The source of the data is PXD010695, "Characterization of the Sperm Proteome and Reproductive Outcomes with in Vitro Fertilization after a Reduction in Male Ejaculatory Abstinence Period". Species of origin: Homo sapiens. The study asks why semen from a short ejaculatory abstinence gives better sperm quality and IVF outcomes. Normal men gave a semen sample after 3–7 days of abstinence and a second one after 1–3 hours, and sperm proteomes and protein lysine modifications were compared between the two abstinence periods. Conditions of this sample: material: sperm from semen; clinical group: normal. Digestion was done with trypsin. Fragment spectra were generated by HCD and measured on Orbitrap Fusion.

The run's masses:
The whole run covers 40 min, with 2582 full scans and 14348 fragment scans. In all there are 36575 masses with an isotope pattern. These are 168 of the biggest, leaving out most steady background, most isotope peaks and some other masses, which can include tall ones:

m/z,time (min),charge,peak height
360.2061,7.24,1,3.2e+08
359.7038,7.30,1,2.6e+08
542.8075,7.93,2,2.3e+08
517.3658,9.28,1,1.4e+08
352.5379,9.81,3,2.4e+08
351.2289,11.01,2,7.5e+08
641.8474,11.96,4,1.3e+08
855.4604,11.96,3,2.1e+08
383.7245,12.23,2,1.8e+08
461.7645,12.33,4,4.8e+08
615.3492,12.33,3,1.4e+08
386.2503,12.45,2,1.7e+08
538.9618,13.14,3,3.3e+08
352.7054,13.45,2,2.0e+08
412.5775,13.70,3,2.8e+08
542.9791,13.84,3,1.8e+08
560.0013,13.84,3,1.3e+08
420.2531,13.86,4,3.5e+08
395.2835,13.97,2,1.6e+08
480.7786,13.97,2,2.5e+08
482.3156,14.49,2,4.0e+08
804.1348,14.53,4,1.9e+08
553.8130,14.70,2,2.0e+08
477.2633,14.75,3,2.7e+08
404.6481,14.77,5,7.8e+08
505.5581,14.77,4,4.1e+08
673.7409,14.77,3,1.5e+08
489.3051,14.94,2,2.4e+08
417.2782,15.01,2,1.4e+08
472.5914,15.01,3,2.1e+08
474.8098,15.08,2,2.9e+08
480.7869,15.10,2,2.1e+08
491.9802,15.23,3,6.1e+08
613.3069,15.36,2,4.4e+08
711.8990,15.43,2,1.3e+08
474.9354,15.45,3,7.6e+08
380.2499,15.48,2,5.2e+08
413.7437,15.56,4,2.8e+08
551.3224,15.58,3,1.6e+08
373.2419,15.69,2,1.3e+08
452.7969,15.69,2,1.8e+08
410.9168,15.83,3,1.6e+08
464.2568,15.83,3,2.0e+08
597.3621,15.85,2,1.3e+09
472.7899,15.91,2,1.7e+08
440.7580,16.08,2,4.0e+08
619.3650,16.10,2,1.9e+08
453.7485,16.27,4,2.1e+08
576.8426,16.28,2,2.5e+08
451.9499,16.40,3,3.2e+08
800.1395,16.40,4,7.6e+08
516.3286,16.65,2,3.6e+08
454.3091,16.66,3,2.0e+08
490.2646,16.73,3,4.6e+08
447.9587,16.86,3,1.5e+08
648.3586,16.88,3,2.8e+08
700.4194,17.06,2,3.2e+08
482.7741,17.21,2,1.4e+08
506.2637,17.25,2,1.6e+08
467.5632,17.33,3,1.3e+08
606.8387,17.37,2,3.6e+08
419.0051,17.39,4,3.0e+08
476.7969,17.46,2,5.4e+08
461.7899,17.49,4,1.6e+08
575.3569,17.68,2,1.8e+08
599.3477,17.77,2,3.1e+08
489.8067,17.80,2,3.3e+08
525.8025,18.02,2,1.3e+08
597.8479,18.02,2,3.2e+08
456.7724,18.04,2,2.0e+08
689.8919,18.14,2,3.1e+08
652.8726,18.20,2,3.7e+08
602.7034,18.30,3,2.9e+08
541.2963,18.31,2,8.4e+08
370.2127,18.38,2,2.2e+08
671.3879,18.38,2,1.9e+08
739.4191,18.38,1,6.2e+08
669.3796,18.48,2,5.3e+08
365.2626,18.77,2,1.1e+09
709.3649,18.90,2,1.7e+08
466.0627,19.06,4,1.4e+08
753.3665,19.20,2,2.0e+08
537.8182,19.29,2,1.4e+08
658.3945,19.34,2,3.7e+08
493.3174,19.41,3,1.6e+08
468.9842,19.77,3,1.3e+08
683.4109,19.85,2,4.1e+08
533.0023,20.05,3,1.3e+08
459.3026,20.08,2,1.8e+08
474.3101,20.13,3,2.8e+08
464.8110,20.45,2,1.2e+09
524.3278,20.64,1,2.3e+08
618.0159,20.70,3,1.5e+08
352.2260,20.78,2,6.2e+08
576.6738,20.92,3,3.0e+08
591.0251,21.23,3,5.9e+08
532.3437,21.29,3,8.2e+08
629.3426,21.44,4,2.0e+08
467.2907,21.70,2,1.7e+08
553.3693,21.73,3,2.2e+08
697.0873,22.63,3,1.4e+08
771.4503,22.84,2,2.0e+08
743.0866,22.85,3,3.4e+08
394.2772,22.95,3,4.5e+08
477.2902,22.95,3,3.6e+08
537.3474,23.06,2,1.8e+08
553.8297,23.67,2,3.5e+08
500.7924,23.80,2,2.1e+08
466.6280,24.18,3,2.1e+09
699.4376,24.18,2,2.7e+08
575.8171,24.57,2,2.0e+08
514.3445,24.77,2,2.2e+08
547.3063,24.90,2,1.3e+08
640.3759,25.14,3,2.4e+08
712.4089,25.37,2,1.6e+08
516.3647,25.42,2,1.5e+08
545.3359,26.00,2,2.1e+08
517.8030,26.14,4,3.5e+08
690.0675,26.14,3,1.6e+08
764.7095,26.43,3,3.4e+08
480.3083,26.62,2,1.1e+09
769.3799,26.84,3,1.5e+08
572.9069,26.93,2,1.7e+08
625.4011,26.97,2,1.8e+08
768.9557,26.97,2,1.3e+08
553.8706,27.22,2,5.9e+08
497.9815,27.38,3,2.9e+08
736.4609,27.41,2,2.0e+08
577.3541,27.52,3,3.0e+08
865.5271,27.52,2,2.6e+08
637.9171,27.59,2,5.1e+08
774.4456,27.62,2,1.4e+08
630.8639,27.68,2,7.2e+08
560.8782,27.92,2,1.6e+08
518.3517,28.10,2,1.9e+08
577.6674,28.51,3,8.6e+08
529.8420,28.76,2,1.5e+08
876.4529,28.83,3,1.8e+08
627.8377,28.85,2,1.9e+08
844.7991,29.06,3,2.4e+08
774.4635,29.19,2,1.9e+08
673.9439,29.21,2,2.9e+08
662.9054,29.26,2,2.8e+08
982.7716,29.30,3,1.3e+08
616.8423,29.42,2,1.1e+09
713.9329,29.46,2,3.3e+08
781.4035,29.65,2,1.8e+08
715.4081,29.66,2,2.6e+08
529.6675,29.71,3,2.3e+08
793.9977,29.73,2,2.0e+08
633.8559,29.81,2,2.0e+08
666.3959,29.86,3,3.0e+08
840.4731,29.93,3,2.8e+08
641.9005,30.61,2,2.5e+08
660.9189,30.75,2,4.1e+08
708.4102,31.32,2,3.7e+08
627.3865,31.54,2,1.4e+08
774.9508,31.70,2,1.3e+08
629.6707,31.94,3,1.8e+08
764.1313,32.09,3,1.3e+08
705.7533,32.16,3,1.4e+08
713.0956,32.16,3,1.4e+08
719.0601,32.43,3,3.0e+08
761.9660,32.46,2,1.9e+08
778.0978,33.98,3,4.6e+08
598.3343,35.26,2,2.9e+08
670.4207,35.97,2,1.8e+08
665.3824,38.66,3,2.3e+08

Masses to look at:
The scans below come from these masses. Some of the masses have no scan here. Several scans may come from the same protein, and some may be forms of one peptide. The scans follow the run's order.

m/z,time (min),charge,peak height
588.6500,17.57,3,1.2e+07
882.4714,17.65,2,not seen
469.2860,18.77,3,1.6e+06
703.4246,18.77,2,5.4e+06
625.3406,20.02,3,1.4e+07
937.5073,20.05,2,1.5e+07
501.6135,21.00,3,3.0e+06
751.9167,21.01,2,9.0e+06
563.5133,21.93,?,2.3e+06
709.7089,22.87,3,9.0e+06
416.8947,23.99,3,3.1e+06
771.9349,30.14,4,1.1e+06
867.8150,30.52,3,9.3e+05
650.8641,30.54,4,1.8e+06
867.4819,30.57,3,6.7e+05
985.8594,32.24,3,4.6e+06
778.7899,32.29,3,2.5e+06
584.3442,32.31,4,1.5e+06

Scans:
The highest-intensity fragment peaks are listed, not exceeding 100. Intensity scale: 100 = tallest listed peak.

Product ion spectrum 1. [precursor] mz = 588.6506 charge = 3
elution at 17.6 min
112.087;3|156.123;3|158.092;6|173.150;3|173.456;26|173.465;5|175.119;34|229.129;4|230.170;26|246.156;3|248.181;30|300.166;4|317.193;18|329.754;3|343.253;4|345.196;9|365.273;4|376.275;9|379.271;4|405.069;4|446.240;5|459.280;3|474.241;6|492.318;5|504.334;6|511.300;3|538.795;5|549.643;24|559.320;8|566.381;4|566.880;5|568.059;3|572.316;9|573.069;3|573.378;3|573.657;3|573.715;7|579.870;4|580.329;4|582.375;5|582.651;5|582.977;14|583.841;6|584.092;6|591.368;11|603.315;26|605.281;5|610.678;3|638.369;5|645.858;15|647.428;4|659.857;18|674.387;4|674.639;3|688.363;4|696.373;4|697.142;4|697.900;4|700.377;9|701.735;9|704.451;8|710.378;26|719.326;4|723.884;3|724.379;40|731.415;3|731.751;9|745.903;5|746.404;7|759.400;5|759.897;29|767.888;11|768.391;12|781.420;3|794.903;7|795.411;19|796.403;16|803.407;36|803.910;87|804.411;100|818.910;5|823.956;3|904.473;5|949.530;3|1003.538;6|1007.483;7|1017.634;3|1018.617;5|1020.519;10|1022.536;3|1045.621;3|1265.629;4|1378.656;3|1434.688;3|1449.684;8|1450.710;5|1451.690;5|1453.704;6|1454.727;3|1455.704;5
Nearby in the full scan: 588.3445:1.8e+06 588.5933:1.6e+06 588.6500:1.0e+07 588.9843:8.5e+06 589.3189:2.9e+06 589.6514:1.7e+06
Assignments: y1 +R 175.119 | y2 +A 246.156 | y3 +A 317.193 | y4 +E 446.240 | y5 +I 559.320 | y6 +E 688.363 | y7 +K[TMT6plex] 1045.621 | y9(2+) +MN 645.858 | y10(2+) +E 710.378 | b1 +[TMT6plex]-D 345.196 | b2 +E 474.241 | b3 +M 605.281 | b4 +N 719.326 | b5(2+) +K[TMT6plex] 538.795 | b6(2+) +E 603.315 | b7(2+) +I 659.857 | b8(2+) +E 724.379 | b9(2+) +A 759.897 | b10(2+) +A 795.411 | y1-NH3 158.092 | y2-NH3 229.129 | y3-NH3 300.166 | precursor-H2O(3+) 582.651 | precursor-NH3(3+) 582.977 | imm R-NH3 112.087 | whole tag 230.170
Proposed peptide: [TMT6plex]-DEMNK[TMT6plex]EIEAAR (prob. 99%)
Protein: Outer dense fiber protein 2 (ODF2, Q5BJF6)

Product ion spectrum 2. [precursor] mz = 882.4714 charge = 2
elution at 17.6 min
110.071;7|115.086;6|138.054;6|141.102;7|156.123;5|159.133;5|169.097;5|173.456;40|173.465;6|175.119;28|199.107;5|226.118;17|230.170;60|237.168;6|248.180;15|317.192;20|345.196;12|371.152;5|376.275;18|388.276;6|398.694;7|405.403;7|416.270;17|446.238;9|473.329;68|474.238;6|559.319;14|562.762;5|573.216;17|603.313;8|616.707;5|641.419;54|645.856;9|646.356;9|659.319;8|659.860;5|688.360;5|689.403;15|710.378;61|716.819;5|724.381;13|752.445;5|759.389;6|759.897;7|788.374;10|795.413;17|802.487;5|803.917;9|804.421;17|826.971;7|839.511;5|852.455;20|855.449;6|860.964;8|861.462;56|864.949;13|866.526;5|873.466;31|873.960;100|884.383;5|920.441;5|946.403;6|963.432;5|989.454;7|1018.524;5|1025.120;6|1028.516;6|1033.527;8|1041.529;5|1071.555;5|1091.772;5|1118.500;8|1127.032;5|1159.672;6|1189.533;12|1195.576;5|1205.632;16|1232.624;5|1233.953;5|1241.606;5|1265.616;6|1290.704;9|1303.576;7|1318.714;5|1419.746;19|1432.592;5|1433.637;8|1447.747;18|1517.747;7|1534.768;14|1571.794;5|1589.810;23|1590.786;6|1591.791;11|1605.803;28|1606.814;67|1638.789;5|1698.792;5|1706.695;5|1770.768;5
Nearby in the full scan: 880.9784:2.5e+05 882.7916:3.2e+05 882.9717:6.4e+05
Same neutral mass as scan 1, in a different charge state and at about the same time. Shared peaks include scan 1's b10(2+), y1, y3, y4, y5, y6, y9(2+) and y10(2+).
Assignments: y1 +R 175.119 | y3 +AA 317.192 | y4 +E 446.238 | y5 +I 559.319 | y6 +E 688.360 | y8 +NK[TMT6plex] 1159.672 | y9 +M 1290.704 | y9(2+) 645.856 | y10 +E 1419.746 | y10(2+) 710.378 | b1 +[TMT6plex]-D 345.196 | b2 +E 474.238 | b6 1205.632 | b6(2+) 603.313 | b7 +I 1318.714 | b7(2+) 659.860 | b8 +E 1447.747 | b8(2+) 724.381 | b9(2+) +A 759.897 | b10 +A 1589.810 | b10(2+) 795.413 | b10-H2O 1571.794 | precursor-H2O(2+) 873.466 | precursor-NH3(2+) 873.960 | whole tag 230.170 | y9(2+) M+1 646.356
Proposed peptide: [TMT6plex]-DEMNK[TMT6plex]EIEAAR (prob. 99%)
Protein: Outer dense fiber protein 2 (ODF2, Q5BJF6)

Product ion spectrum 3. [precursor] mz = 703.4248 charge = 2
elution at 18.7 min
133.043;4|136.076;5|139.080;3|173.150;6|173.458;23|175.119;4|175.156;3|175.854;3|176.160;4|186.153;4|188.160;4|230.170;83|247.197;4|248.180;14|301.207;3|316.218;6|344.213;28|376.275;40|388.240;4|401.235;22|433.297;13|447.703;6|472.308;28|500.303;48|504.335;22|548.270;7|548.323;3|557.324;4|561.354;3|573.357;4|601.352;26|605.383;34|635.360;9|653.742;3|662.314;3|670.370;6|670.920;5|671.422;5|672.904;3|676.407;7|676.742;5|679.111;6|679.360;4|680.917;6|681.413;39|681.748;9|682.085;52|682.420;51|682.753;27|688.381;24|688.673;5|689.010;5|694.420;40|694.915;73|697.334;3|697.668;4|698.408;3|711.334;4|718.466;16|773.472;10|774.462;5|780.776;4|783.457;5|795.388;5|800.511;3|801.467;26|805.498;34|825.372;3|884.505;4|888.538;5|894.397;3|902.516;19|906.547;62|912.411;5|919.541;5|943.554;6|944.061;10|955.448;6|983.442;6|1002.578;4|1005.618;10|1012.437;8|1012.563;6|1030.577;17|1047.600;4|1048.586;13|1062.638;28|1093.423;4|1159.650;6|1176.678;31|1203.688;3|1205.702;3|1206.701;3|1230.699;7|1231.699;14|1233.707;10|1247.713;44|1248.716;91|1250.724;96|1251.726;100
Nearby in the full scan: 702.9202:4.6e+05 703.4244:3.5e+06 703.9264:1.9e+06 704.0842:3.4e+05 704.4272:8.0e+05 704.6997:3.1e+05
Assignments: y1 +K[TMT6plex] 376.275 | y2 +Q 504.335 | y3 +T 605.383 | y4 +L 718.466 | y5 +S 805.498 | y6 +T 906.547 | y7 +V 1005.618 | y8 +G 1062.638 | b1 +[TMT6plex]-N 344.213 | b2 +G 401.235 | b3 +V 500.303 | b4 +T 601.352 | b5 +S 688.381 | b6 +L 801.467 | b7 +T 902.516 | b8 +Q 1030.577 | y6-H2O 888.538 | b5-H2O 670.370 | b6-H2O 783.457 | b7-H2O 884.505 | b8-H2O 1012.563 | a1 316.218 | a3 472.308 | a4 573.357 | a6 773.472 | a8 1002.578 | precursor-H2O(2+) 694.420 | precursor-NH3(2+) 694.915 | whole tag 230.170
Proposed peptide: [TMT6plex]-NGVTSLTQK[TMT6plex] (prob. 99%)
Protein: Outer dense fiber protein 2 (ODF2, Q5BJF6)

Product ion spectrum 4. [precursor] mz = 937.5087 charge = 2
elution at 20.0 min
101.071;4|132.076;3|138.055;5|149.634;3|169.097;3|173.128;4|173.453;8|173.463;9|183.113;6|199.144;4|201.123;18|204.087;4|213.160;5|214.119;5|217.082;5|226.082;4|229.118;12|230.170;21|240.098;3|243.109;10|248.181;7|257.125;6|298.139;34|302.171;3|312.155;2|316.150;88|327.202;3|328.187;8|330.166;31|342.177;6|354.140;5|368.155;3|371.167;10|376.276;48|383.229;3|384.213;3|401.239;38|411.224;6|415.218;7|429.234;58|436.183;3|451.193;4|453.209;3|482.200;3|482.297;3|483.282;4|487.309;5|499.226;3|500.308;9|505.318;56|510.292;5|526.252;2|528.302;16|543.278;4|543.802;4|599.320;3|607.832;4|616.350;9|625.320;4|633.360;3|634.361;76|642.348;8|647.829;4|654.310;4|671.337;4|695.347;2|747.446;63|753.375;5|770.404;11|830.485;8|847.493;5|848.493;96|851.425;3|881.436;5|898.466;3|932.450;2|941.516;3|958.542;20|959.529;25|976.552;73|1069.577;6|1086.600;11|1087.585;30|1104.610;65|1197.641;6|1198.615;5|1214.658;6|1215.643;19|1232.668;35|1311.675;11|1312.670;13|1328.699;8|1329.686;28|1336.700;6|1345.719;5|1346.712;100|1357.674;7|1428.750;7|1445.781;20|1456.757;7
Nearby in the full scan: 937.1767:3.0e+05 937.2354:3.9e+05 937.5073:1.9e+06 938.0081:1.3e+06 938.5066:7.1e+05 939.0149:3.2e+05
Assignments: y1 +K[TMT6plex] 376.276 | y2 +E 505.318 | y3 +E 634.361 | y4 +L 747.446 | y5 +T 848.493 | y6 +Q 976.552 | y7 +Q 1104.610 | y8 +Q 1232.668 | y9 +N 1346.712 | y10 +V 1445.781 | b2 +VT 201.123 | b3 +D 316.150 | b4 +L 429.234 | b5 +V 528.302 | b6 +N 642.348 | b7 +Q 770.404 | b8 +Q 898.466 | y2-H2O 487.309 | y3-H2O 616.350 | y5-H2O 830.485 | y6-H2O 958.542 | y6-NH3 959.529 | y7-H2O 1086.600 | y7-NH3 1087.585 | y7-H2O(2+) 543.802 | y8-H2O 1214.658 | y8-NH3 1215.643 | y8-H2O(2+) 607.832 | y9-H2O 1328.699 | y9-NH3 1329.686 | y10-NH3 1428.750 | b2-H2O 183.113 | b3-H2O 298.139 | b4-H2O 411.224 | b5-H2O 510.292 | b6-NH3 625.320 | b7-NH3 753.375 | b8-NH3 881.436 | a2 173.128 | a4 401.239 | a5 500.308 | internal LV 213.160 | internal VN 214.119 | internal TD 217.082 | internal DL 229.118 | internal NQ 243.109 | internal QQ 257.125 | internal TDL-H2O 312.155 | internal LVN 327.202 | internal DLV 328.187 | internal TDL 330.166 | internal VNQ 342.177 | internal NQQ 371.167 | internal NQQQ 499.226 | imm Q 101.071 | whole tag 230.170
Proposed peptide: VTDLVNQQQTLEEK[TMT6plex] (prob. 99%)
Protein: Outer dense fiber protein 2 (ODF2, Q5BJF6)

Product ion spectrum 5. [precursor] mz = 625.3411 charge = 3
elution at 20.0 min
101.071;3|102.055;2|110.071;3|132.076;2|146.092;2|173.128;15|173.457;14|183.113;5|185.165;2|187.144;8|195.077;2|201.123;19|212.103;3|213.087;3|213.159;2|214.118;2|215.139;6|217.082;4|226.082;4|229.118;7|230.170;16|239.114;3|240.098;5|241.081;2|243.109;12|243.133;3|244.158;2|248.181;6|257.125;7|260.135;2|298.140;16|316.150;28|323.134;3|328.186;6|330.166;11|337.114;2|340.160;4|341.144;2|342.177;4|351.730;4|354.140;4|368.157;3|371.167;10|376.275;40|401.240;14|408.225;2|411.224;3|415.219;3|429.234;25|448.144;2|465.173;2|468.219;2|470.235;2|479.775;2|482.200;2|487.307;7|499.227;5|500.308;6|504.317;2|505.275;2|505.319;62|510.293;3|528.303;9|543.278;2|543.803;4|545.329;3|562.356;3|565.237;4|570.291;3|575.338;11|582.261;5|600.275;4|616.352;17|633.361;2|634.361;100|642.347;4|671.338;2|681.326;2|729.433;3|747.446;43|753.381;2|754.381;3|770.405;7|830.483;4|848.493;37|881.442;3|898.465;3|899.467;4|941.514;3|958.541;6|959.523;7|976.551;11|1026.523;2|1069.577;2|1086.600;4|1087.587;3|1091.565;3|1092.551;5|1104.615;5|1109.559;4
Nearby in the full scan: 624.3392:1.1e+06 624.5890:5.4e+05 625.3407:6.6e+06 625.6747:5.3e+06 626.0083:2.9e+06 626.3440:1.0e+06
Same neutral mass as scan 4, in a different charge state and at about the same time. Recurring here: that scan's b8, y1, y2, y3, y4, y5, y6 and y7.
Assignments: y1 +K[TMT6plex] 376.275 | y2 +E 505.319 | y3 +E 634.361 | y4 +L 747.446 | y5 +T 848.493 | y6 +Q 976.551 | y7 +Q 1104.615 | b2 +VT 201.123 | b3 +D 316.150 | b4 +L 429.234 | b5 +V 528.303 | b6 +N 642.347 | b7 +Q 770.405 | b8 +Q 898.465 | b9 +Q 1026.523 | y2-H2O 487.307 | y2-H2O(2+) 244.158 | y3-H2O 616.352 | y4-H2O 729.433 | y5-H2O 830.483 | y6-H2O 958.541 | y6-NH3 959.523 | y6-H2O(2+) 479.775 | y7-H2O 1086.600 | y7-NH3 1087.587 | y7-H2O(2+) 543.803 | b2-H2O 183.113 | b3-H2O 298.140 | b4-H2O 411.224 | b5-H2O 510.293 | b7-NH3 753.381 | b8-NH3 881.442 | b10-H2O 1109.559 | a2 173.128 | a4 401.240 | a5 500.308 | internal LV-CO 185.165 | internal TL-CO 187.144 | internal LV 213.159 | internal VN 214.118 | internal TL 215.139 | internal TD 217.082 | internal DL 229.118 | internal NQ 243.109 | internal LE 243.133 | internal QQ 257.125 | internal DLV 328.186 | internal TDL 330.166 | internal VNQ 342.177 | internal NQQ 371.167 | internal VNQQ 470.235 | internal NQQQ 499.227 | imm Q 101.071 | imm E 102.055 | whole tag 230.170
Proposed peptide: VTDLVNQQQTLEEK[TMT6plex] (prob. 99%)
Protein: Outer dense fiber protein 2 (ODF2, Q5BJF6)

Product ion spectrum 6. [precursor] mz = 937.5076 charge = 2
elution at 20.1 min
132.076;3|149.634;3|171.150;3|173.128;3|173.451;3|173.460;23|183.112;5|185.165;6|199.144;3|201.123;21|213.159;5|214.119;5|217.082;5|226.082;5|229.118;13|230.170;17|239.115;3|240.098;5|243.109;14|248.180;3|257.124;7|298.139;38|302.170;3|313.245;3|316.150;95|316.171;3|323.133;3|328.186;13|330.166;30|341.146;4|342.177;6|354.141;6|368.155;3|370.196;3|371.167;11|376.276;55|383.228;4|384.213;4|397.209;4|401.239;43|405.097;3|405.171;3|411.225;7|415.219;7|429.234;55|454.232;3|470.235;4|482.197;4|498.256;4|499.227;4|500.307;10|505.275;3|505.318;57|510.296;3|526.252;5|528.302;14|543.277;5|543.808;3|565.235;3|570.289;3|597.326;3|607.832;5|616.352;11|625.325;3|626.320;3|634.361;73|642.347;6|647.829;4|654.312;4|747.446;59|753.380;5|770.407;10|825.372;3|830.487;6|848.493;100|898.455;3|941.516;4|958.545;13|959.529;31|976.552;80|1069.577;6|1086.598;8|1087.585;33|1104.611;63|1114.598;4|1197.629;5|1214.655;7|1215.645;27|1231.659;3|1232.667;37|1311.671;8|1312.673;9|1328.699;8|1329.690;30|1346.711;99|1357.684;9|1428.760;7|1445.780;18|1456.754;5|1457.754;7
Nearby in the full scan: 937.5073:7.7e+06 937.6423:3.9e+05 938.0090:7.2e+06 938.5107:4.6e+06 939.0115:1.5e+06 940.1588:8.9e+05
Same neutral mass as scan 5, in a different charge state and at about the same time. Recurring here: that scan's b8, y1, y2, y3, y4, y5, y6 and y7.
Assignments: y1 +K[TMT6plex] 376.276 | y2 +E 505.318 | y3 +E 634.361 | y4 +L 747.446 | y5 +T 848.493 | y6 +Q 976.552 | y7 +Q 1104.611 | y8 +Q 1232.667 | y9 +N 1346.711 | y10 +V 1445.780 | b2 +VT 201.123 | b3 +D 316.150 | b4 +L 429.234 | b5 +V 528.302 | b6 +N 642.347 | b7 +Q 770.407 | b8 +Q 898.455 | y3-H2O 616.352 | y5-H2O 830.487 | y6-H2O 958.545 | y6-NH3 959.529 | y7-H2O 1086.598 | y7-NH3 1087.585 | y7-H2O(2+) 543.808 | y8-H2O 1214.655 | y8-NH3 1215.645 | y8-H2O(2+) 607.832 | y9-H2O 1328.699 | y9-NH3 1329.690 | y10-NH3 1428.760 | b2-H2O 183.112 | b3-H2O 298.139 | b4-H2O 411.225 | b5-H2O 510.296 | b6-NH3 625.325 | b7-NH3 753.380 | a2 173.128 | a4 401.239 | a5 500.307 | internal LV-CO 185.165 | internal LV 213.159 | internal VN 214.119 | internal TD 217.082 | internal DL 229.118 | internal NQ 243.109 | internal QQ 257.124 | internal DLV 328.186 | internal TDL 330.166 | internal VNQ 342.177 | internal NQQ 371.167 | internal VNQQ 470.235 | internal NQQQ 499.227 | whole tag 230.170
Proposed peptide: VTDLVNQQQTLEEK[TMT6plex] (prob. 99%)
Protein: Outer dense fiber protein 2 (ODF2, Q5BJF6)

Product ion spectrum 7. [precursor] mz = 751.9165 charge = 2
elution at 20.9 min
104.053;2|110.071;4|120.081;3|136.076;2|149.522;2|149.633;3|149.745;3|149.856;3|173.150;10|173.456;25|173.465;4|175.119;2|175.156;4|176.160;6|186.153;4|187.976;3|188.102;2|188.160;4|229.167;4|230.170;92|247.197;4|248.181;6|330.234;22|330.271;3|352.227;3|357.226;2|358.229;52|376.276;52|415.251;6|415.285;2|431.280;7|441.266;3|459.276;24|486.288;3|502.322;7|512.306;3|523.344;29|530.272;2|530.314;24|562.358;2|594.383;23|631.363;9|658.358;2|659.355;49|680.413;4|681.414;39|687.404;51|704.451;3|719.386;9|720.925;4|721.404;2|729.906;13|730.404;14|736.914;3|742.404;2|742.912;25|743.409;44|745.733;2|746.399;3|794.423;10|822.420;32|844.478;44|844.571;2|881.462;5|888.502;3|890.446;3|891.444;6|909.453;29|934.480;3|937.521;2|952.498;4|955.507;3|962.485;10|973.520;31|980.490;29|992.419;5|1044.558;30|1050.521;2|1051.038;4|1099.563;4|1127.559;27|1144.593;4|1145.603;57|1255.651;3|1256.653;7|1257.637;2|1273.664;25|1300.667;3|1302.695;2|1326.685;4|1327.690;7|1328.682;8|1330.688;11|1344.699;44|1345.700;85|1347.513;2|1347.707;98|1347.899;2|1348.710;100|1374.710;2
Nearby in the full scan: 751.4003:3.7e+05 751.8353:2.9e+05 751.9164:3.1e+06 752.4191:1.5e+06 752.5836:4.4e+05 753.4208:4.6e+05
Assignments: y1 +K[TMT6plex] 376.276 | y2 +F 523.344 | y3 +A 594.383 | y4 +S 681.414 | y5 +Y 844.478 | y6 +E 973.520 | y7 +A 1044.558 | y8 +T 1145.603 | b1 +[TMT6plex]-Q 358.229 | b2 +T 459.276 | b3 +A 530.314 | b4 +E 659.355 | b5 +Y 822.420 | b6 +S 909.453 | b7 +A 980.490 | b8 +F 1127.559 | y6-H2O 955.507 | b2-H2O 441.266 | b3-H2O 512.306 | b6-H2O 891.444 | b7-H2O 962.485 | a1 330.234 | a2 431.280 | a3 502.322 | a4 631.363 | a5 794.423 | a6 881.462 | a7 952.498 | a8 1099.563 | precursor-H2O(2+) 742.912 | precursor-NH3(2+) 743.409 | imm F 120.081 | imm Y 136.076 | whole tag 230.170
Proposed peptide: [TMT6plex]-QTAEYSAFK[TMT6plex] (prob. 99%)
Protein: Outer dense fiber protein 2 (ODF2, Q5BJF6)

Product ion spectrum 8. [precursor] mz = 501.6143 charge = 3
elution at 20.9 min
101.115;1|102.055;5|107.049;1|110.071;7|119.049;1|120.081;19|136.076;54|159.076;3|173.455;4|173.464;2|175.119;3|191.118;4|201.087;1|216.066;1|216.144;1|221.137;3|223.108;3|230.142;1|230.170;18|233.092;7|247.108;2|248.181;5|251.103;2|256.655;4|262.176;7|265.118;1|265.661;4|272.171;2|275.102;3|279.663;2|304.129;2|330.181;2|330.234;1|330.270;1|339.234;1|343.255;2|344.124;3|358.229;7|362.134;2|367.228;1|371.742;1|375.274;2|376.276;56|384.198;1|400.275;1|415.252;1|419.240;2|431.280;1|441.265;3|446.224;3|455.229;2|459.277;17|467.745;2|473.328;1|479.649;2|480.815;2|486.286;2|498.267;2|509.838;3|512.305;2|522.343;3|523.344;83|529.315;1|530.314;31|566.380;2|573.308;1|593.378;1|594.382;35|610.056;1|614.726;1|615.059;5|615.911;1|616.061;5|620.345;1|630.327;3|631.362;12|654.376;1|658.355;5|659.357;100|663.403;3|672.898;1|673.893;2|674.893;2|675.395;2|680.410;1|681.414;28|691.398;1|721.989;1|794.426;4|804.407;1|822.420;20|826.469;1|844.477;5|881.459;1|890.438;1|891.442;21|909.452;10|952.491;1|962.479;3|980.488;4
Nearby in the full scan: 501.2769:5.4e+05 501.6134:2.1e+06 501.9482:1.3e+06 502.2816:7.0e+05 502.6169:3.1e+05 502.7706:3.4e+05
Same neutral mass as scan 7, at another charge and at about the same time. Shared peaks include that scan's b5, b6, b7, y1, y2, y3, y4 and y5.
Assignments: y1 +K[TMT6plex] 376.276 | y2 +F 523.344 | y2(2+) 262.176 | y3 +A 594.382 | y4 +S 681.414 | y5 +Y 844.477 | y8(2+) +TAE 573.308 | b1 +[TMT6plex]-Q 358.229 | b2 +T 459.277 | b3 +A 530.314 | b4 +E 659.357 | b5 +Y 822.420 | b6 +S 909.452 | b7 +A 980.488 | y4-H2O 663.403 | y5-H2O 826.469 | b2-H2O 441.265 | b3-H2O 512.305 | b5-H2O 804.407 | b6-H2O 891.442 | b7-H2O 962.479 | a1 330.234 | a2 431.280 | a4 631.362 | a5 794.426 | a6 881.459 | a7 952.491 | internal SA 159.076 | internal AE 201.087 | internal YS-CO 223.108 | internal YS-H2O 233.092 | internal YS 251.103 | imm E 102.055 | imm F 120.081 | imm Y 136.076 | whole tag 230.170
Proposed peptide: [TMT6plex]-QTAEYSAFK[TMT6plex] (prob. 99%)
Protein: Outer dense fiber protein 2 (ODF2, Q5BJF6)

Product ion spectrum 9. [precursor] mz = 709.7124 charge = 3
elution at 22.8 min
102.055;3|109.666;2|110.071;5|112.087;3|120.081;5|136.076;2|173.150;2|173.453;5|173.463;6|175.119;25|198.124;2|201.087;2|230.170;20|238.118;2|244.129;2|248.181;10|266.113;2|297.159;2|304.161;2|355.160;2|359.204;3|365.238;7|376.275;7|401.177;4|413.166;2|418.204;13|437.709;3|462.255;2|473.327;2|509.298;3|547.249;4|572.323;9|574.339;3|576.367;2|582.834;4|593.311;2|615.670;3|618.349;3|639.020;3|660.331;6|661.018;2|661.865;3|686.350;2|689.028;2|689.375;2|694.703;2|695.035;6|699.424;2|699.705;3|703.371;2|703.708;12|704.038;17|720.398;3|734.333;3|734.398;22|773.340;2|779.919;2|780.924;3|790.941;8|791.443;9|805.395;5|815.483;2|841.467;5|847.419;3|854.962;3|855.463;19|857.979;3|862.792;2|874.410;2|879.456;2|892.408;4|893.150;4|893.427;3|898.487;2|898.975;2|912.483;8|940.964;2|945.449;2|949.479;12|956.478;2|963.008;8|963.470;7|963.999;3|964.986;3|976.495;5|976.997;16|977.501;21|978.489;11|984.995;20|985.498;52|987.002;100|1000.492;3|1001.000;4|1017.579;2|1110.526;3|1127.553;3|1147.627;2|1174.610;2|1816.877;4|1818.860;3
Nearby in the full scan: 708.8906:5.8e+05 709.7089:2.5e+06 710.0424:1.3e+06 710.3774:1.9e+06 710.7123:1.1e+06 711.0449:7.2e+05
Assignments: y1 +R 175.119 | y2 +E 304.161 | y3 +N 418.204 | y4 +E 547.249 | y5 +L 660.331 | y6 +K[TMT6plex] 1017.579 | y6(2+) 509.298 | y7(2+) +F 582.834 | y8(2+) +A 618.349 | y9(2+) +S 661.865 | b5 805.395 | b7 +SA 963.470 | b8 +F 1110.526 | b9(2+) +K[TMT6plex] 734.398 | b10(2+) +L 790.941 | b11(2+) +E 855.463 | b12(2+) +N 912.483 | b13(2+) +E 976.997 | y3-NH3 401.177 | y7-NH3 1147.627 | b6-H2O 874.410 | b7-H2O 945.449 | precursor-H2O(3+) 703.708 | precursor-NH3(3+) 704.038 | internal AFK[TMT6plex] 576.367 | imm E 102.055 | imm R-NH3 112.087 | imm F 120.081 | imm Y 136.076 | whole tag 230.170 | b10(2+) M+1 791.443 | b13(2+) M+1 977.501
Proposed peptide: [TMT6plex]-Q[Ammonia-loss]TAEYSAFK[TMT6plex]LENER (prob. 70%)
Protein: Outer dense fiber protein 2 (ODF2, Q5BJF6), if the peptide is right

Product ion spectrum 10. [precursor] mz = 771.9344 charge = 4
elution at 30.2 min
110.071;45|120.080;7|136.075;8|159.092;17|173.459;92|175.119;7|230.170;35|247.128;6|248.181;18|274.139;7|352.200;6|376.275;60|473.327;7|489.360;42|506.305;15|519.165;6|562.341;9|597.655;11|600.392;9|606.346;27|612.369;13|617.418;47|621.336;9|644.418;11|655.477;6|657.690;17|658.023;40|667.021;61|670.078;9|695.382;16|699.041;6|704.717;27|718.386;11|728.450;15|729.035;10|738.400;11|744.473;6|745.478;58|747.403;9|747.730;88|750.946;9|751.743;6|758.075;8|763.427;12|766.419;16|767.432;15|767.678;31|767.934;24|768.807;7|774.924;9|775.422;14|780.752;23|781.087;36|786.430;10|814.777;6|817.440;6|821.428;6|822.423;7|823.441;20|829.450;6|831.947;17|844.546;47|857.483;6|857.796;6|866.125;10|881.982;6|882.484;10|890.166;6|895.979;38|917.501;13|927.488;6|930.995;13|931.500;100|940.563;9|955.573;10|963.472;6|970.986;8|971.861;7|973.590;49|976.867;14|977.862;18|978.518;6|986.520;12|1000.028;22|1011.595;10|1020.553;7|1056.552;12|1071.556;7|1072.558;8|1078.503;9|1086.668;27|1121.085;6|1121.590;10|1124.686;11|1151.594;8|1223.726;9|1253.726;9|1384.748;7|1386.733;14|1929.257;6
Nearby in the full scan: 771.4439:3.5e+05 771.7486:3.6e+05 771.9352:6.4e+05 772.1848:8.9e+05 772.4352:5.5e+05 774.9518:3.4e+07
Assignments: y1 +K[TMT6plex] 376.275 | y2 +L 489.360 | y3 +Q 617.418 | y4 +Q 745.478 | y5 +V 844.546 | y6 +E 973.590 | y7 +L 1086.668 | y8 +H 1223.726 | y8(2+) 612.369 | b4 606.346 | b7 +PME 963.472 | b8 +D 1078.503 | b9(2+) +K[TMT6plex] 718.386 | b10(2+) +L 774.924 | b11(2+) +N 831.947 | b12(2+) +Q 895.979 | b13(2+) +A 931.500 | b14(2+) +H 1000.028 | b14(3+) 667.021 | b15(3+) +L 704.717 | b16(2+) +E 1121.085 | b16(3+) 747.730 | b17(3+) +V 780.752 | b18(3+) +Q 823.441 | b19(3+) +Q 866.125 | y3-NH3 600.392 | y4-NH3 728.450 | y6-H2O 955.573 | b10-NH3(2+) 766.419 | precursor-H2O(4+) 767.432 | precursor-NH3(4+) 767.678 | imm H 110.071 | imm F 120.080 | whole tag 230.170 | precursor-NH3(4+) M+1 767.934 | b10(2+) M+1 775.422 | b17(3+) M+1 781.087 | b16(2+) M+1 1121.590
Proposed peptide: [TMT6plex]-ASFAPMEDK[TMT6plex]LNQAHLEVQQLK[TMT6plex] (prob. 99%)
Protein: Outer dense fiber protein 2 (ODF2, Q5BJF6)

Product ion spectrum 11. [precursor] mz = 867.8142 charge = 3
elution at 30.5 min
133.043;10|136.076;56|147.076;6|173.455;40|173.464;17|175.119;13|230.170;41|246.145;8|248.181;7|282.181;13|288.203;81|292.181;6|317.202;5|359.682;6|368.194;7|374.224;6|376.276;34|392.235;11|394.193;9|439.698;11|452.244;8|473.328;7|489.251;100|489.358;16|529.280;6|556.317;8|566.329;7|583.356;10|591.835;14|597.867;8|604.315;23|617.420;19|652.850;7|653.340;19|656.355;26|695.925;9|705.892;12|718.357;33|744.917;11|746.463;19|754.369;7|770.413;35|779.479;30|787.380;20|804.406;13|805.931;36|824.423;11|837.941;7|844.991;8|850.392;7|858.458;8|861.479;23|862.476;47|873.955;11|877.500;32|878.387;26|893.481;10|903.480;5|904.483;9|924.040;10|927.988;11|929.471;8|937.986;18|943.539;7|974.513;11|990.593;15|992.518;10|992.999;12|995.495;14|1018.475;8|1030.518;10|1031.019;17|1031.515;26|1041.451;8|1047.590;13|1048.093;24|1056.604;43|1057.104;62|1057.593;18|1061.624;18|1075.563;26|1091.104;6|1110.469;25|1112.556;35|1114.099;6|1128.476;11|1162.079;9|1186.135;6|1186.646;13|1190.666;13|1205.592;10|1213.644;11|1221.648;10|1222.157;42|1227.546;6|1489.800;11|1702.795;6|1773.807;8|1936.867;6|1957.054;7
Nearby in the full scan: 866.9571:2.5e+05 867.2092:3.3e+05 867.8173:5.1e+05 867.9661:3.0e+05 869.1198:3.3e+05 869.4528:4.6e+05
Assignments: y1 +K[TMT6plex] 376.276 | y2 +L 489.358 | y3 +Q 617.420 | y4 +E 746.463 | y5 +M 877.500 | y6 +I 990.593 | y7 +A 1061.624 | y8 +E 1190.666 | y11 +AEV 1489.800 | y12(2+) +K[TMT6plex] 924.040 | y14(2+) +QH 1056.604 | b1 +[TMT6plex]-S 317.202 | b2 +G 374.224 | b3 +N[Deamidated] 489.251 | b5 +QH 754.369 | b6(2+) +K[TMT6plex] 556.317 | b7(2+) +A 591.835 | b8(2+) +E 656.355 | b9(2+) +V 705.892 | b10(2+) +E 770.413 | b11(2+) +A 805.931 | b12(2+) +I 862.476 | b13(2+) +M 927.988 | b14(2+) +E 992.518 | y14-H2O(2+) 1047.590 | y14-NH3(2+) 1048.093 | precursor-H2O(3+) 861.479 | whole tag 230.170 | y14(2+) M+1 1057.104
Proposed peptide: [TMT6plex]-SGN[Deamidated]QHK[TMT6plex]AEVEAIMEQLK[TMT6plex] with an M+1 precursor (prob. 90%)
Protein: Outer dense fiber protein 2 (ODF2, Q5BJF6)

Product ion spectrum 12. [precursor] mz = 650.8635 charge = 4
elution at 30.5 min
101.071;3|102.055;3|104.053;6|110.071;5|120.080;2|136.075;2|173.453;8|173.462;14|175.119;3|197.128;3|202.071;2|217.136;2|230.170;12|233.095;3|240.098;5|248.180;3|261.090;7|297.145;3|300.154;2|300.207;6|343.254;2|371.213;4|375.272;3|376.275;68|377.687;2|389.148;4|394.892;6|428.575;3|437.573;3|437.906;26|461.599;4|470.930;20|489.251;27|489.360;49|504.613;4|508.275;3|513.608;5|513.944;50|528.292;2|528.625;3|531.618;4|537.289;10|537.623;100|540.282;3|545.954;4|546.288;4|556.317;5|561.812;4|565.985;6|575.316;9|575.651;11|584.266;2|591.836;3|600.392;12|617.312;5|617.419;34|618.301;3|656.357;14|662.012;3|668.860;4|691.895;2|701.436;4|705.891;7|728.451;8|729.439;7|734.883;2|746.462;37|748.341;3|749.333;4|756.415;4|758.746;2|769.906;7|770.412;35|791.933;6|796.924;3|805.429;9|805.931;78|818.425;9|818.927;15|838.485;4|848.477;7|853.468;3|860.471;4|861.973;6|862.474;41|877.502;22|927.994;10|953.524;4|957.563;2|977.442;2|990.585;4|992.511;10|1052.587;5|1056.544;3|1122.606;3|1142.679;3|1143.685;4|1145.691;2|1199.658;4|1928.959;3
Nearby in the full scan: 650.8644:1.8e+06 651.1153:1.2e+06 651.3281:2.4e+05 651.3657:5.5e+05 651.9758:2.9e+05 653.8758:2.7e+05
Assignments: y1 +K[TMT6plex] 376.275 | y2 +L 489.360 | y3 +Q 617.419 | y4 +E 746.462 | y5 +M 877.502 | y6 +I 990.585 | b3 +[TMT6plex]-SGN[Deamidated] 489.251 | b4 +Q 617.312 | b5(2+) +H 377.687 | b6(2+) +K[TMT6plex] 556.317 | b6(3+) 371.213 | b7(2+) +A 591.836 | b7(3+) 394.892 | b8(2+) +E 656.357 | b8(3+) 437.906 | b9(2+) +V 705.891 | b9(3+) 470.930 | b10(2+) +E 770.412 | b10(3+) 513.944 | b11(2+) +A 805.931 | b11(3+) 537.623 | b12(2+) +I 862.474 | b12(3+) 575.316 | b13(2+) +M 927.994 | b14(2+) +E 992.511 | b14(3+) 662.012 | b15(2+) +Q 1056.544 | y3-NH3 600.392 | y4-H2O 728.451 | y4-NH3 729.439 | y5-NH3 860.471 | b11-H2O(2+) 796.924 | b12-H2O(2+) 853.468 | internal ME-CO 233.095 | internal ME 261.090 | internal AEV 300.154 | internal MEQ 389.148 | imm Q 101.071 | imm E 102.055 | imm M 104.053 | imm H 110.071 | whole tag 230.170 | b12(3+) M+1 575.651
Proposed peptide: [TMT6plex]-SGN[Deamidated]QHK[TMT6plex]AEVEAIMEQLK[TMT6plex] (prob. 95%)
Protein: Outer dense fiber protein 2 (ODF2, Q5BJF6)

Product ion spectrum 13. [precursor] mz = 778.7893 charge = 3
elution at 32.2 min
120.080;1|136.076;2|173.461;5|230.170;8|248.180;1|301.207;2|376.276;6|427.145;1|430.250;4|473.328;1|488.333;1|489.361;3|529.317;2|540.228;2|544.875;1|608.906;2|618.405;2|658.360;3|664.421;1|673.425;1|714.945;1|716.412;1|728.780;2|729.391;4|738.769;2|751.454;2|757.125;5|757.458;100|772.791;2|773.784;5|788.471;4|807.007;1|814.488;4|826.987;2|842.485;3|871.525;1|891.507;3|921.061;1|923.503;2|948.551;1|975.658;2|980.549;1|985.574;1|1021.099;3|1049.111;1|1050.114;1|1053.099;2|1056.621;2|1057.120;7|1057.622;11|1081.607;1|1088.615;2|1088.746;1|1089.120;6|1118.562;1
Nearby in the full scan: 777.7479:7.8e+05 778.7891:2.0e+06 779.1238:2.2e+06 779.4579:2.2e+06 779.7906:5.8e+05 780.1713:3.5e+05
Assignments: y1 +K[TMT6plex] 376.276 | y2 +L 489.361 | y3 +E 618.405 | y4 +K[TMT6plex] 975.658 | y4(2+) 488.333 | y5 +L 1088.746 | y5(2+) 544.875 | y6(2+) +Q 608.906 | y7(2+) +E 673.425 | b1 +[TMT6plex]-A 301.207 | b2 +E 430.250 | b3 +V 529.317 | b4 +E 658.360 | b5 +A 729.391 | b6 +I 842.485 | b8 +M[Oxidation]E 1118.562 | b12(2+) 923.503 | y7-H2O(2+) 664.421 | a6 814.488 | precursor-CH4SO(3+) 757.458 | precursor-H2O(3+) 772.791 | whole tag 230.170
Proposed peptide: [TMT6plex]-AEVEAIM[Oxidation]EQLK[TMT6plex]ELK[TMT6plex] (prob. 99%)
Protein: Outer dense fiber protein 2 (ODF2, Q5BJF6)

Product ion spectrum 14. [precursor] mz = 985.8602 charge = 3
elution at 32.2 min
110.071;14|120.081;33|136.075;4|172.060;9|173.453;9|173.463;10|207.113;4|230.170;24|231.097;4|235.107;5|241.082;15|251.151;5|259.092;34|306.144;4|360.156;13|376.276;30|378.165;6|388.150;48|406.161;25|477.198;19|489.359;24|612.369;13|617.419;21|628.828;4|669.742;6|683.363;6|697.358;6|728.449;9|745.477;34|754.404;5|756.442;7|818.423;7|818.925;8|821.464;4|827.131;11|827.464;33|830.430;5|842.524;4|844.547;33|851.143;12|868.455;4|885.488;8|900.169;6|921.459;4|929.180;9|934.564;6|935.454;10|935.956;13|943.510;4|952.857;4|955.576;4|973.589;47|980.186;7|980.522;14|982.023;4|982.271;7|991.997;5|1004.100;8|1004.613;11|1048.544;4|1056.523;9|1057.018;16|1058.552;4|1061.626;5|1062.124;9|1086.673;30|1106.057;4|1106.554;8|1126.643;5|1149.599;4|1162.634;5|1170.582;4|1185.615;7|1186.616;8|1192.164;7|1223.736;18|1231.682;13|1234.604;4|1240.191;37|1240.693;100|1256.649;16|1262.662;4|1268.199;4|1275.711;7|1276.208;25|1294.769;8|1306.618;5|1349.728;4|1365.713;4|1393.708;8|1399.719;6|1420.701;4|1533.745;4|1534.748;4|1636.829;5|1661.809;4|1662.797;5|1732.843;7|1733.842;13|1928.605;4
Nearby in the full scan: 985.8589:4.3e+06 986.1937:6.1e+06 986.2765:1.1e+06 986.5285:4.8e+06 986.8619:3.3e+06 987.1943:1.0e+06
Relative to scan 10, this peptide measures about 129.15 Da lighter. The peaks in common include that scan's y2, y3, y4, y5, y6, y7, y8 and y8(2+). Moved by the same mass, divided by the ion's charge: scan 10's b14(2+) to 935.454, b16(2+) to 1056.523.
Assignments: y1 +K[TMT6plex] 376.276 | y2 +L 489.359 | y3 +Q 617.419 | y4 +Q 745.477 | y5 +V 844.547 | y6 +E 973.589 | y7 +L 1086.673 | y8 +H 1223.736 | y8(2+) 612.369 | y9 +A 1294.769 | b9 1306.618 | b11 +LN 1533.745 | b12 +Q 1661.809 | b13 +A 1732.843 | b14(2+) +H 935.454 | b15(2+) +L 991.997 | b16(2+) +E 1056.523 | b17(2+) +V 1106.057 | y4-NH3 728.449 | y6-H2O 955.576 | precursor-NH3(3+) 980.186 | internal SFA 306.144 | imm H 110.071 | imm F 120.081 | whole tag 230.170 | b14(2+) M+1 935.956 | precursor-NH3(3+) M+1 980.522 | b16(2+) M+1 1057.018 | b17(2+) M+1 1106.554 | b11 M+1 1534.748 | b13 M+1 1733.842
Proposed peptide: [TMT6plex]-ASFAPMEDK[Succinyl]LNQAHLEVQQLK[TMT6plex] (prob. 85%)
Protein: Outer dense fiber protein 2 (ODF2, Q5BJF6)

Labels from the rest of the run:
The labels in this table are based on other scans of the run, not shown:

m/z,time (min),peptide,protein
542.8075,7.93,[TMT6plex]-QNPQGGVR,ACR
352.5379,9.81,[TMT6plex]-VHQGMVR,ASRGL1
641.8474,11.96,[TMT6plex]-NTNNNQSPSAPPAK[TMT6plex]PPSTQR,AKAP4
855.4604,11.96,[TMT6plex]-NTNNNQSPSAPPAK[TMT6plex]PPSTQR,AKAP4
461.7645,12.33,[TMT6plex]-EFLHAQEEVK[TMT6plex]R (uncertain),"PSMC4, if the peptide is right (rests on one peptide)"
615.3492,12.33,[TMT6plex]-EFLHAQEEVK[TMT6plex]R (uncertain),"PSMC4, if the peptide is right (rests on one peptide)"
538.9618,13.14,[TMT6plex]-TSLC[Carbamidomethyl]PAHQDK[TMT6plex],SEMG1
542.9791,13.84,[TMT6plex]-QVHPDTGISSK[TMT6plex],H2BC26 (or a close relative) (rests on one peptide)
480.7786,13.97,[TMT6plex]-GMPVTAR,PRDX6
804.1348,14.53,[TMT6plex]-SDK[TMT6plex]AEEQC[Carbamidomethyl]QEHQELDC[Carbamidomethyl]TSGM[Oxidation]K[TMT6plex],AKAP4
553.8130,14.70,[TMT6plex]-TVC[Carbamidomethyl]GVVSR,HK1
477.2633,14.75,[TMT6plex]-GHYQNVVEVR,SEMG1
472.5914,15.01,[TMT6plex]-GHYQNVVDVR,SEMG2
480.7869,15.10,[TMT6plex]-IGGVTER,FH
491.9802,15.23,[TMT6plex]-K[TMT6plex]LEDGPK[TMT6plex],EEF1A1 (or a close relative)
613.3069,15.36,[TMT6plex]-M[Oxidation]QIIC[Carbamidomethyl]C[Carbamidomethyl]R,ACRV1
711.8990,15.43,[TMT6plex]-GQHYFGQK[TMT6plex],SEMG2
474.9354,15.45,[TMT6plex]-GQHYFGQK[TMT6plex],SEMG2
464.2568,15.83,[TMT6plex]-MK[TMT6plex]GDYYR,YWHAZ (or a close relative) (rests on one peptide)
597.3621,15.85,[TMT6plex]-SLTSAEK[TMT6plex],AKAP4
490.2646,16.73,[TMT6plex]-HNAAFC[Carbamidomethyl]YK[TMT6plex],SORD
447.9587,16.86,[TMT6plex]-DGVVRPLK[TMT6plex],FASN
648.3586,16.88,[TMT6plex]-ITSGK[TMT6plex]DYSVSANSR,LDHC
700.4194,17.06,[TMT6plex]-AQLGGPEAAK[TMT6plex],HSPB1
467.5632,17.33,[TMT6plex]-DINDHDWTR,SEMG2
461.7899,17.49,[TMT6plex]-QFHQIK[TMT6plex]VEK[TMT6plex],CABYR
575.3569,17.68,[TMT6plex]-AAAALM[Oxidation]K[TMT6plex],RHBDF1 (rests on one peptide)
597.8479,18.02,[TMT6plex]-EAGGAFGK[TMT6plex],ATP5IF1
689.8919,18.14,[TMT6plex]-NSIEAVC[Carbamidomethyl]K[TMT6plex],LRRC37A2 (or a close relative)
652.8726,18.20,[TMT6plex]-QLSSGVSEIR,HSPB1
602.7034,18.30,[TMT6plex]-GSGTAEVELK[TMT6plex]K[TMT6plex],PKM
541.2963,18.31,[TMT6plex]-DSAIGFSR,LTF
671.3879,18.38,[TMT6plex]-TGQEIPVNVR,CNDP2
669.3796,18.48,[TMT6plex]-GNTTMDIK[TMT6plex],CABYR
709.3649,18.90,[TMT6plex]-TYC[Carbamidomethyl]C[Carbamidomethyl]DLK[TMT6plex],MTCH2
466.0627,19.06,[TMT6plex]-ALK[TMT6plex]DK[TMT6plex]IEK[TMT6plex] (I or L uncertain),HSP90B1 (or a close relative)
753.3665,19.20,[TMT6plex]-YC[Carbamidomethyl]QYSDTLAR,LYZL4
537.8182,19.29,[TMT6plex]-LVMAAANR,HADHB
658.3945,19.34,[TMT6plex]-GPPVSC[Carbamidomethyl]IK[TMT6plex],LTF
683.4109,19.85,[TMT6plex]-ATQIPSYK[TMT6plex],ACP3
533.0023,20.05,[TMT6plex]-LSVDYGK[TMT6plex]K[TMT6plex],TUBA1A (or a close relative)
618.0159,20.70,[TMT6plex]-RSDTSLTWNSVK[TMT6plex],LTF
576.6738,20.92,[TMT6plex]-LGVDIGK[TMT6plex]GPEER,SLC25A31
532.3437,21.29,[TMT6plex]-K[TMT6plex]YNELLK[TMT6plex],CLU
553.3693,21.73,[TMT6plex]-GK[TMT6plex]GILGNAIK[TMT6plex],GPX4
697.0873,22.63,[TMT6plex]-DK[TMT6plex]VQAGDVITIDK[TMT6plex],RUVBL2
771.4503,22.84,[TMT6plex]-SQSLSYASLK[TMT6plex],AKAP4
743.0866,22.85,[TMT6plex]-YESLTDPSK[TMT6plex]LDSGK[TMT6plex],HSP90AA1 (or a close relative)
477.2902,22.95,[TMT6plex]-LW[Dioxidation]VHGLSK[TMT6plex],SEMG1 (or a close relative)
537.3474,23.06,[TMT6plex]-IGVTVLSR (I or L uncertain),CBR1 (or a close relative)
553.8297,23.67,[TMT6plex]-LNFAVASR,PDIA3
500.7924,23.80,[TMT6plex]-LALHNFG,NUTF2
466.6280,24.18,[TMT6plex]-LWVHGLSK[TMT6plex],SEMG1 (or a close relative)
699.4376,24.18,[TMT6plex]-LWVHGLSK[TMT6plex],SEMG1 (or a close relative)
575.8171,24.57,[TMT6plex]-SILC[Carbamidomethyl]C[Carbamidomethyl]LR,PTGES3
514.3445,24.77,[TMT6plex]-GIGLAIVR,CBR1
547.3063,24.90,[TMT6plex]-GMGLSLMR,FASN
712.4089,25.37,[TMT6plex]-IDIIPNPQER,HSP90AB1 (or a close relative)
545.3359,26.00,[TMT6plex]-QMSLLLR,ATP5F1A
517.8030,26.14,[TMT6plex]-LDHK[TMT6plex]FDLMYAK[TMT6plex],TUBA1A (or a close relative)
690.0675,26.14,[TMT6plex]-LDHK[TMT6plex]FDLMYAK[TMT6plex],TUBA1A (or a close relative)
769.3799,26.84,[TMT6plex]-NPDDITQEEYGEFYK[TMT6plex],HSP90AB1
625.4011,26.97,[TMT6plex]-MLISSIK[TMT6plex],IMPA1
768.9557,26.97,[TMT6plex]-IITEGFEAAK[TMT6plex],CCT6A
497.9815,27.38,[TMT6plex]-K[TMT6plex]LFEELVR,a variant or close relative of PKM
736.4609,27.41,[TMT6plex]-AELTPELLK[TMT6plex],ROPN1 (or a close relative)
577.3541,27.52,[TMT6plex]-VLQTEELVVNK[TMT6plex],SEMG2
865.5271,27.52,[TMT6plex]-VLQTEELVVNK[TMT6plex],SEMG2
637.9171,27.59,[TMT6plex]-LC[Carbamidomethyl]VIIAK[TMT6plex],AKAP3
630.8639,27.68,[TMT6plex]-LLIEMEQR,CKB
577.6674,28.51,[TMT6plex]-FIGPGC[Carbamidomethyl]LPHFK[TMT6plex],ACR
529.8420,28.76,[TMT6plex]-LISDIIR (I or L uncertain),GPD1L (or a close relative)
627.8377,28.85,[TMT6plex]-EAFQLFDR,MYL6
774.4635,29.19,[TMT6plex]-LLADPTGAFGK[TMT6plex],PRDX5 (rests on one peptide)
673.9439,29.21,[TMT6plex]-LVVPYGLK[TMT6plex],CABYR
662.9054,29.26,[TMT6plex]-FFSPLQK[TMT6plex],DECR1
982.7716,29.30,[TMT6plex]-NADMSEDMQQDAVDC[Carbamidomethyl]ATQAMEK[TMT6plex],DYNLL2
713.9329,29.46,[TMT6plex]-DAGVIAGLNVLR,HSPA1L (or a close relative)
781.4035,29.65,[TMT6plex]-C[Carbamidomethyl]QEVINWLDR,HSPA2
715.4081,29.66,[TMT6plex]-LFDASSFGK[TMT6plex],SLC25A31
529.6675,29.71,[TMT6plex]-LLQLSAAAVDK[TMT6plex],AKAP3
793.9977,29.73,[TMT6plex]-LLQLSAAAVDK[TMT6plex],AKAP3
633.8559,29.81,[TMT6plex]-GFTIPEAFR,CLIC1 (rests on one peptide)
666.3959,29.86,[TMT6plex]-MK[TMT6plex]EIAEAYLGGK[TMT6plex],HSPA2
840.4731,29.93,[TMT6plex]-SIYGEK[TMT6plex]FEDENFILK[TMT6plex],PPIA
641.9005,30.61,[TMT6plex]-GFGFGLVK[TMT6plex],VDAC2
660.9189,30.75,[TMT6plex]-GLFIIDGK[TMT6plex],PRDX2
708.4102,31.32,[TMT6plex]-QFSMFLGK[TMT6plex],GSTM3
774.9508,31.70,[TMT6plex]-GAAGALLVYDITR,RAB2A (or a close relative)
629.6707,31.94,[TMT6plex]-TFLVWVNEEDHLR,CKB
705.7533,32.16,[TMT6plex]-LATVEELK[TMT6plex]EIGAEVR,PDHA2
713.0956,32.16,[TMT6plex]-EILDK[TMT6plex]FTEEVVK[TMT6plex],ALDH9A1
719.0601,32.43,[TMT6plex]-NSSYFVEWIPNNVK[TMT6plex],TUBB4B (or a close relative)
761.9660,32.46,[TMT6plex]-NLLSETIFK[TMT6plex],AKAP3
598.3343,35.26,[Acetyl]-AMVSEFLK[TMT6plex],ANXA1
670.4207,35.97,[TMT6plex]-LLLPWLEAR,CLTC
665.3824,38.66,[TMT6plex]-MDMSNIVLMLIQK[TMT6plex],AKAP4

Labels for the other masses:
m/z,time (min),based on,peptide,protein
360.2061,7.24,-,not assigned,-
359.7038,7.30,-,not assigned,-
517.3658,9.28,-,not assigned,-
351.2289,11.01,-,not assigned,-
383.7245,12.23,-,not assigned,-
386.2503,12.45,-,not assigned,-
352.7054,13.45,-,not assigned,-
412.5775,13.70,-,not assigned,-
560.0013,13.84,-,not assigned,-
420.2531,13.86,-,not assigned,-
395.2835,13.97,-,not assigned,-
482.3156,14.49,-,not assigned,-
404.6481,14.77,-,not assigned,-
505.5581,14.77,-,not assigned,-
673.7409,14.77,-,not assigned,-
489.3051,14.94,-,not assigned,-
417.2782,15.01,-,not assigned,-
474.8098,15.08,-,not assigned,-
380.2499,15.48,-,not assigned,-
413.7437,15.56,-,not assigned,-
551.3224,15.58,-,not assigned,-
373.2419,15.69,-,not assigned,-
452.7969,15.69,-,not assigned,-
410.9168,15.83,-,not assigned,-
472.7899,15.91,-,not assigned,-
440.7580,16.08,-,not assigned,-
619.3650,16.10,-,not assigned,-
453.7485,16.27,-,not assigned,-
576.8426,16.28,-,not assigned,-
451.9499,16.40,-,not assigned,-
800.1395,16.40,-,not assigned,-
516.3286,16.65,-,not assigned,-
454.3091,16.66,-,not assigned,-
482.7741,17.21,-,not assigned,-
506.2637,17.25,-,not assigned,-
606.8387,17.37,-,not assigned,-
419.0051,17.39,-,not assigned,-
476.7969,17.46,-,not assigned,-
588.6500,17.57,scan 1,[TMT6plex]-DEMNK[TMT6plex]EIEAAR,ODF2
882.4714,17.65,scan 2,[TMT6plex]-DEMNK[TMT6plex]EIEAAR,ODF2
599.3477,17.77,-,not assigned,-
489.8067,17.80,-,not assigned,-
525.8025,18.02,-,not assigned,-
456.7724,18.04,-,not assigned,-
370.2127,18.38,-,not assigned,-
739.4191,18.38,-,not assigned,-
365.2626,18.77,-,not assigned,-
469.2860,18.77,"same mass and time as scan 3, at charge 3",[TMT6plex]-NGVTSLTQK[TMT6plex],ODF2
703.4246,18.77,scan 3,[TMT6plex]-NGVTSLTQK[TMT6plex],ODF2
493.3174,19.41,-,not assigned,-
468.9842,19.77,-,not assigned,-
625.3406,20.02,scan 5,VTDLVNQQQTLEEK[TMT6plex],ODF2
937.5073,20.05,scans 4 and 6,VTDLVNQQQTLEEK[TMT6plex],ODF2
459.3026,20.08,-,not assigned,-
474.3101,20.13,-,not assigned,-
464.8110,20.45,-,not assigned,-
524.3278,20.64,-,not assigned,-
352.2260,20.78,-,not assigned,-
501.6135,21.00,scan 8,[TMT6plex]-QTAEYSAFK[TMT6plex],ODF2
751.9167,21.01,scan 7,[TMT6plex]-QTAEYSAFK[TMT6plex],ODF2
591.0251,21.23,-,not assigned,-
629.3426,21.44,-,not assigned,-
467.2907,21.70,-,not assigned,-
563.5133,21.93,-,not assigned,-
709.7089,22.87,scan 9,[TMT6plex]-Q[Ammonia-loss]TAEYSAFK[TMT6plex]LENER (uncertain),"ODF2, if the peptide is right"
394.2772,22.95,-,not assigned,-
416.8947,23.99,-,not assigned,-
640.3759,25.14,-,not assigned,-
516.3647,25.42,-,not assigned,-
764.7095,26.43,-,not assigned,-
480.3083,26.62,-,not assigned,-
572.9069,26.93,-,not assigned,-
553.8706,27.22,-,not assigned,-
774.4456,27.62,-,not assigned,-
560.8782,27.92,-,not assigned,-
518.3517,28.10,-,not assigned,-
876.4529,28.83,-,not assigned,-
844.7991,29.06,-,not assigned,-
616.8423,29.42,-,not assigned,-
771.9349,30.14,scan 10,[TMT6plex]-ASFAPMEDK[TMT6plex]LNQAHLEVQQLK[TMT6plex],ODF2
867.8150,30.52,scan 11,[TMT6plex]-SGN[Deamidated]QHK[TMT6plex]AEVEAIMEQLK[TMT6plex] with an M+1 precursor,ODF2
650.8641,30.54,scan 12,[TMT6plex]-SGN[Deamidated]QHK[TMT6plex]AEVEAIMEQLK[TMT6plex],ODF2
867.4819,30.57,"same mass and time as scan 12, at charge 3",[TMT6plex]-SGN[Deamidated]QHK[TMT6plex]AEVEAIMEQLK[TMT6plex],ODF2
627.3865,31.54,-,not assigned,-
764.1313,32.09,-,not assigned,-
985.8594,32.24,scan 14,[TMT6plex]-ASFAPMEDK[Succinyl]LNQAHLEVQQLK[TMT6plex],ODF2
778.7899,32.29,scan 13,[TMT6plex]-AEVEAIM[Oxidation]EQLK[TMT6plex]ELK[TMT6plex],ODF2
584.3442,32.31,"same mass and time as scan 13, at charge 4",[TMT6plex]-AEVEAIM[Oxidation]EQLK[TMT6plex]ELK[TMT6plex],ODF2
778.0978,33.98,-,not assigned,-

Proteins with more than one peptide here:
- Scans 1, 2, 3, 4, 5, 6, 7, 8, 10, 11, 12, 13 and 14: 7 peptides of Outer dense fiber protein 2 (ODF2, Q5BJF6). These scans cover residues 18-26, 373-392, 469-482, 497-505, 513-533 and 576-586 of its 829 residues. Scan 9 may belong here too.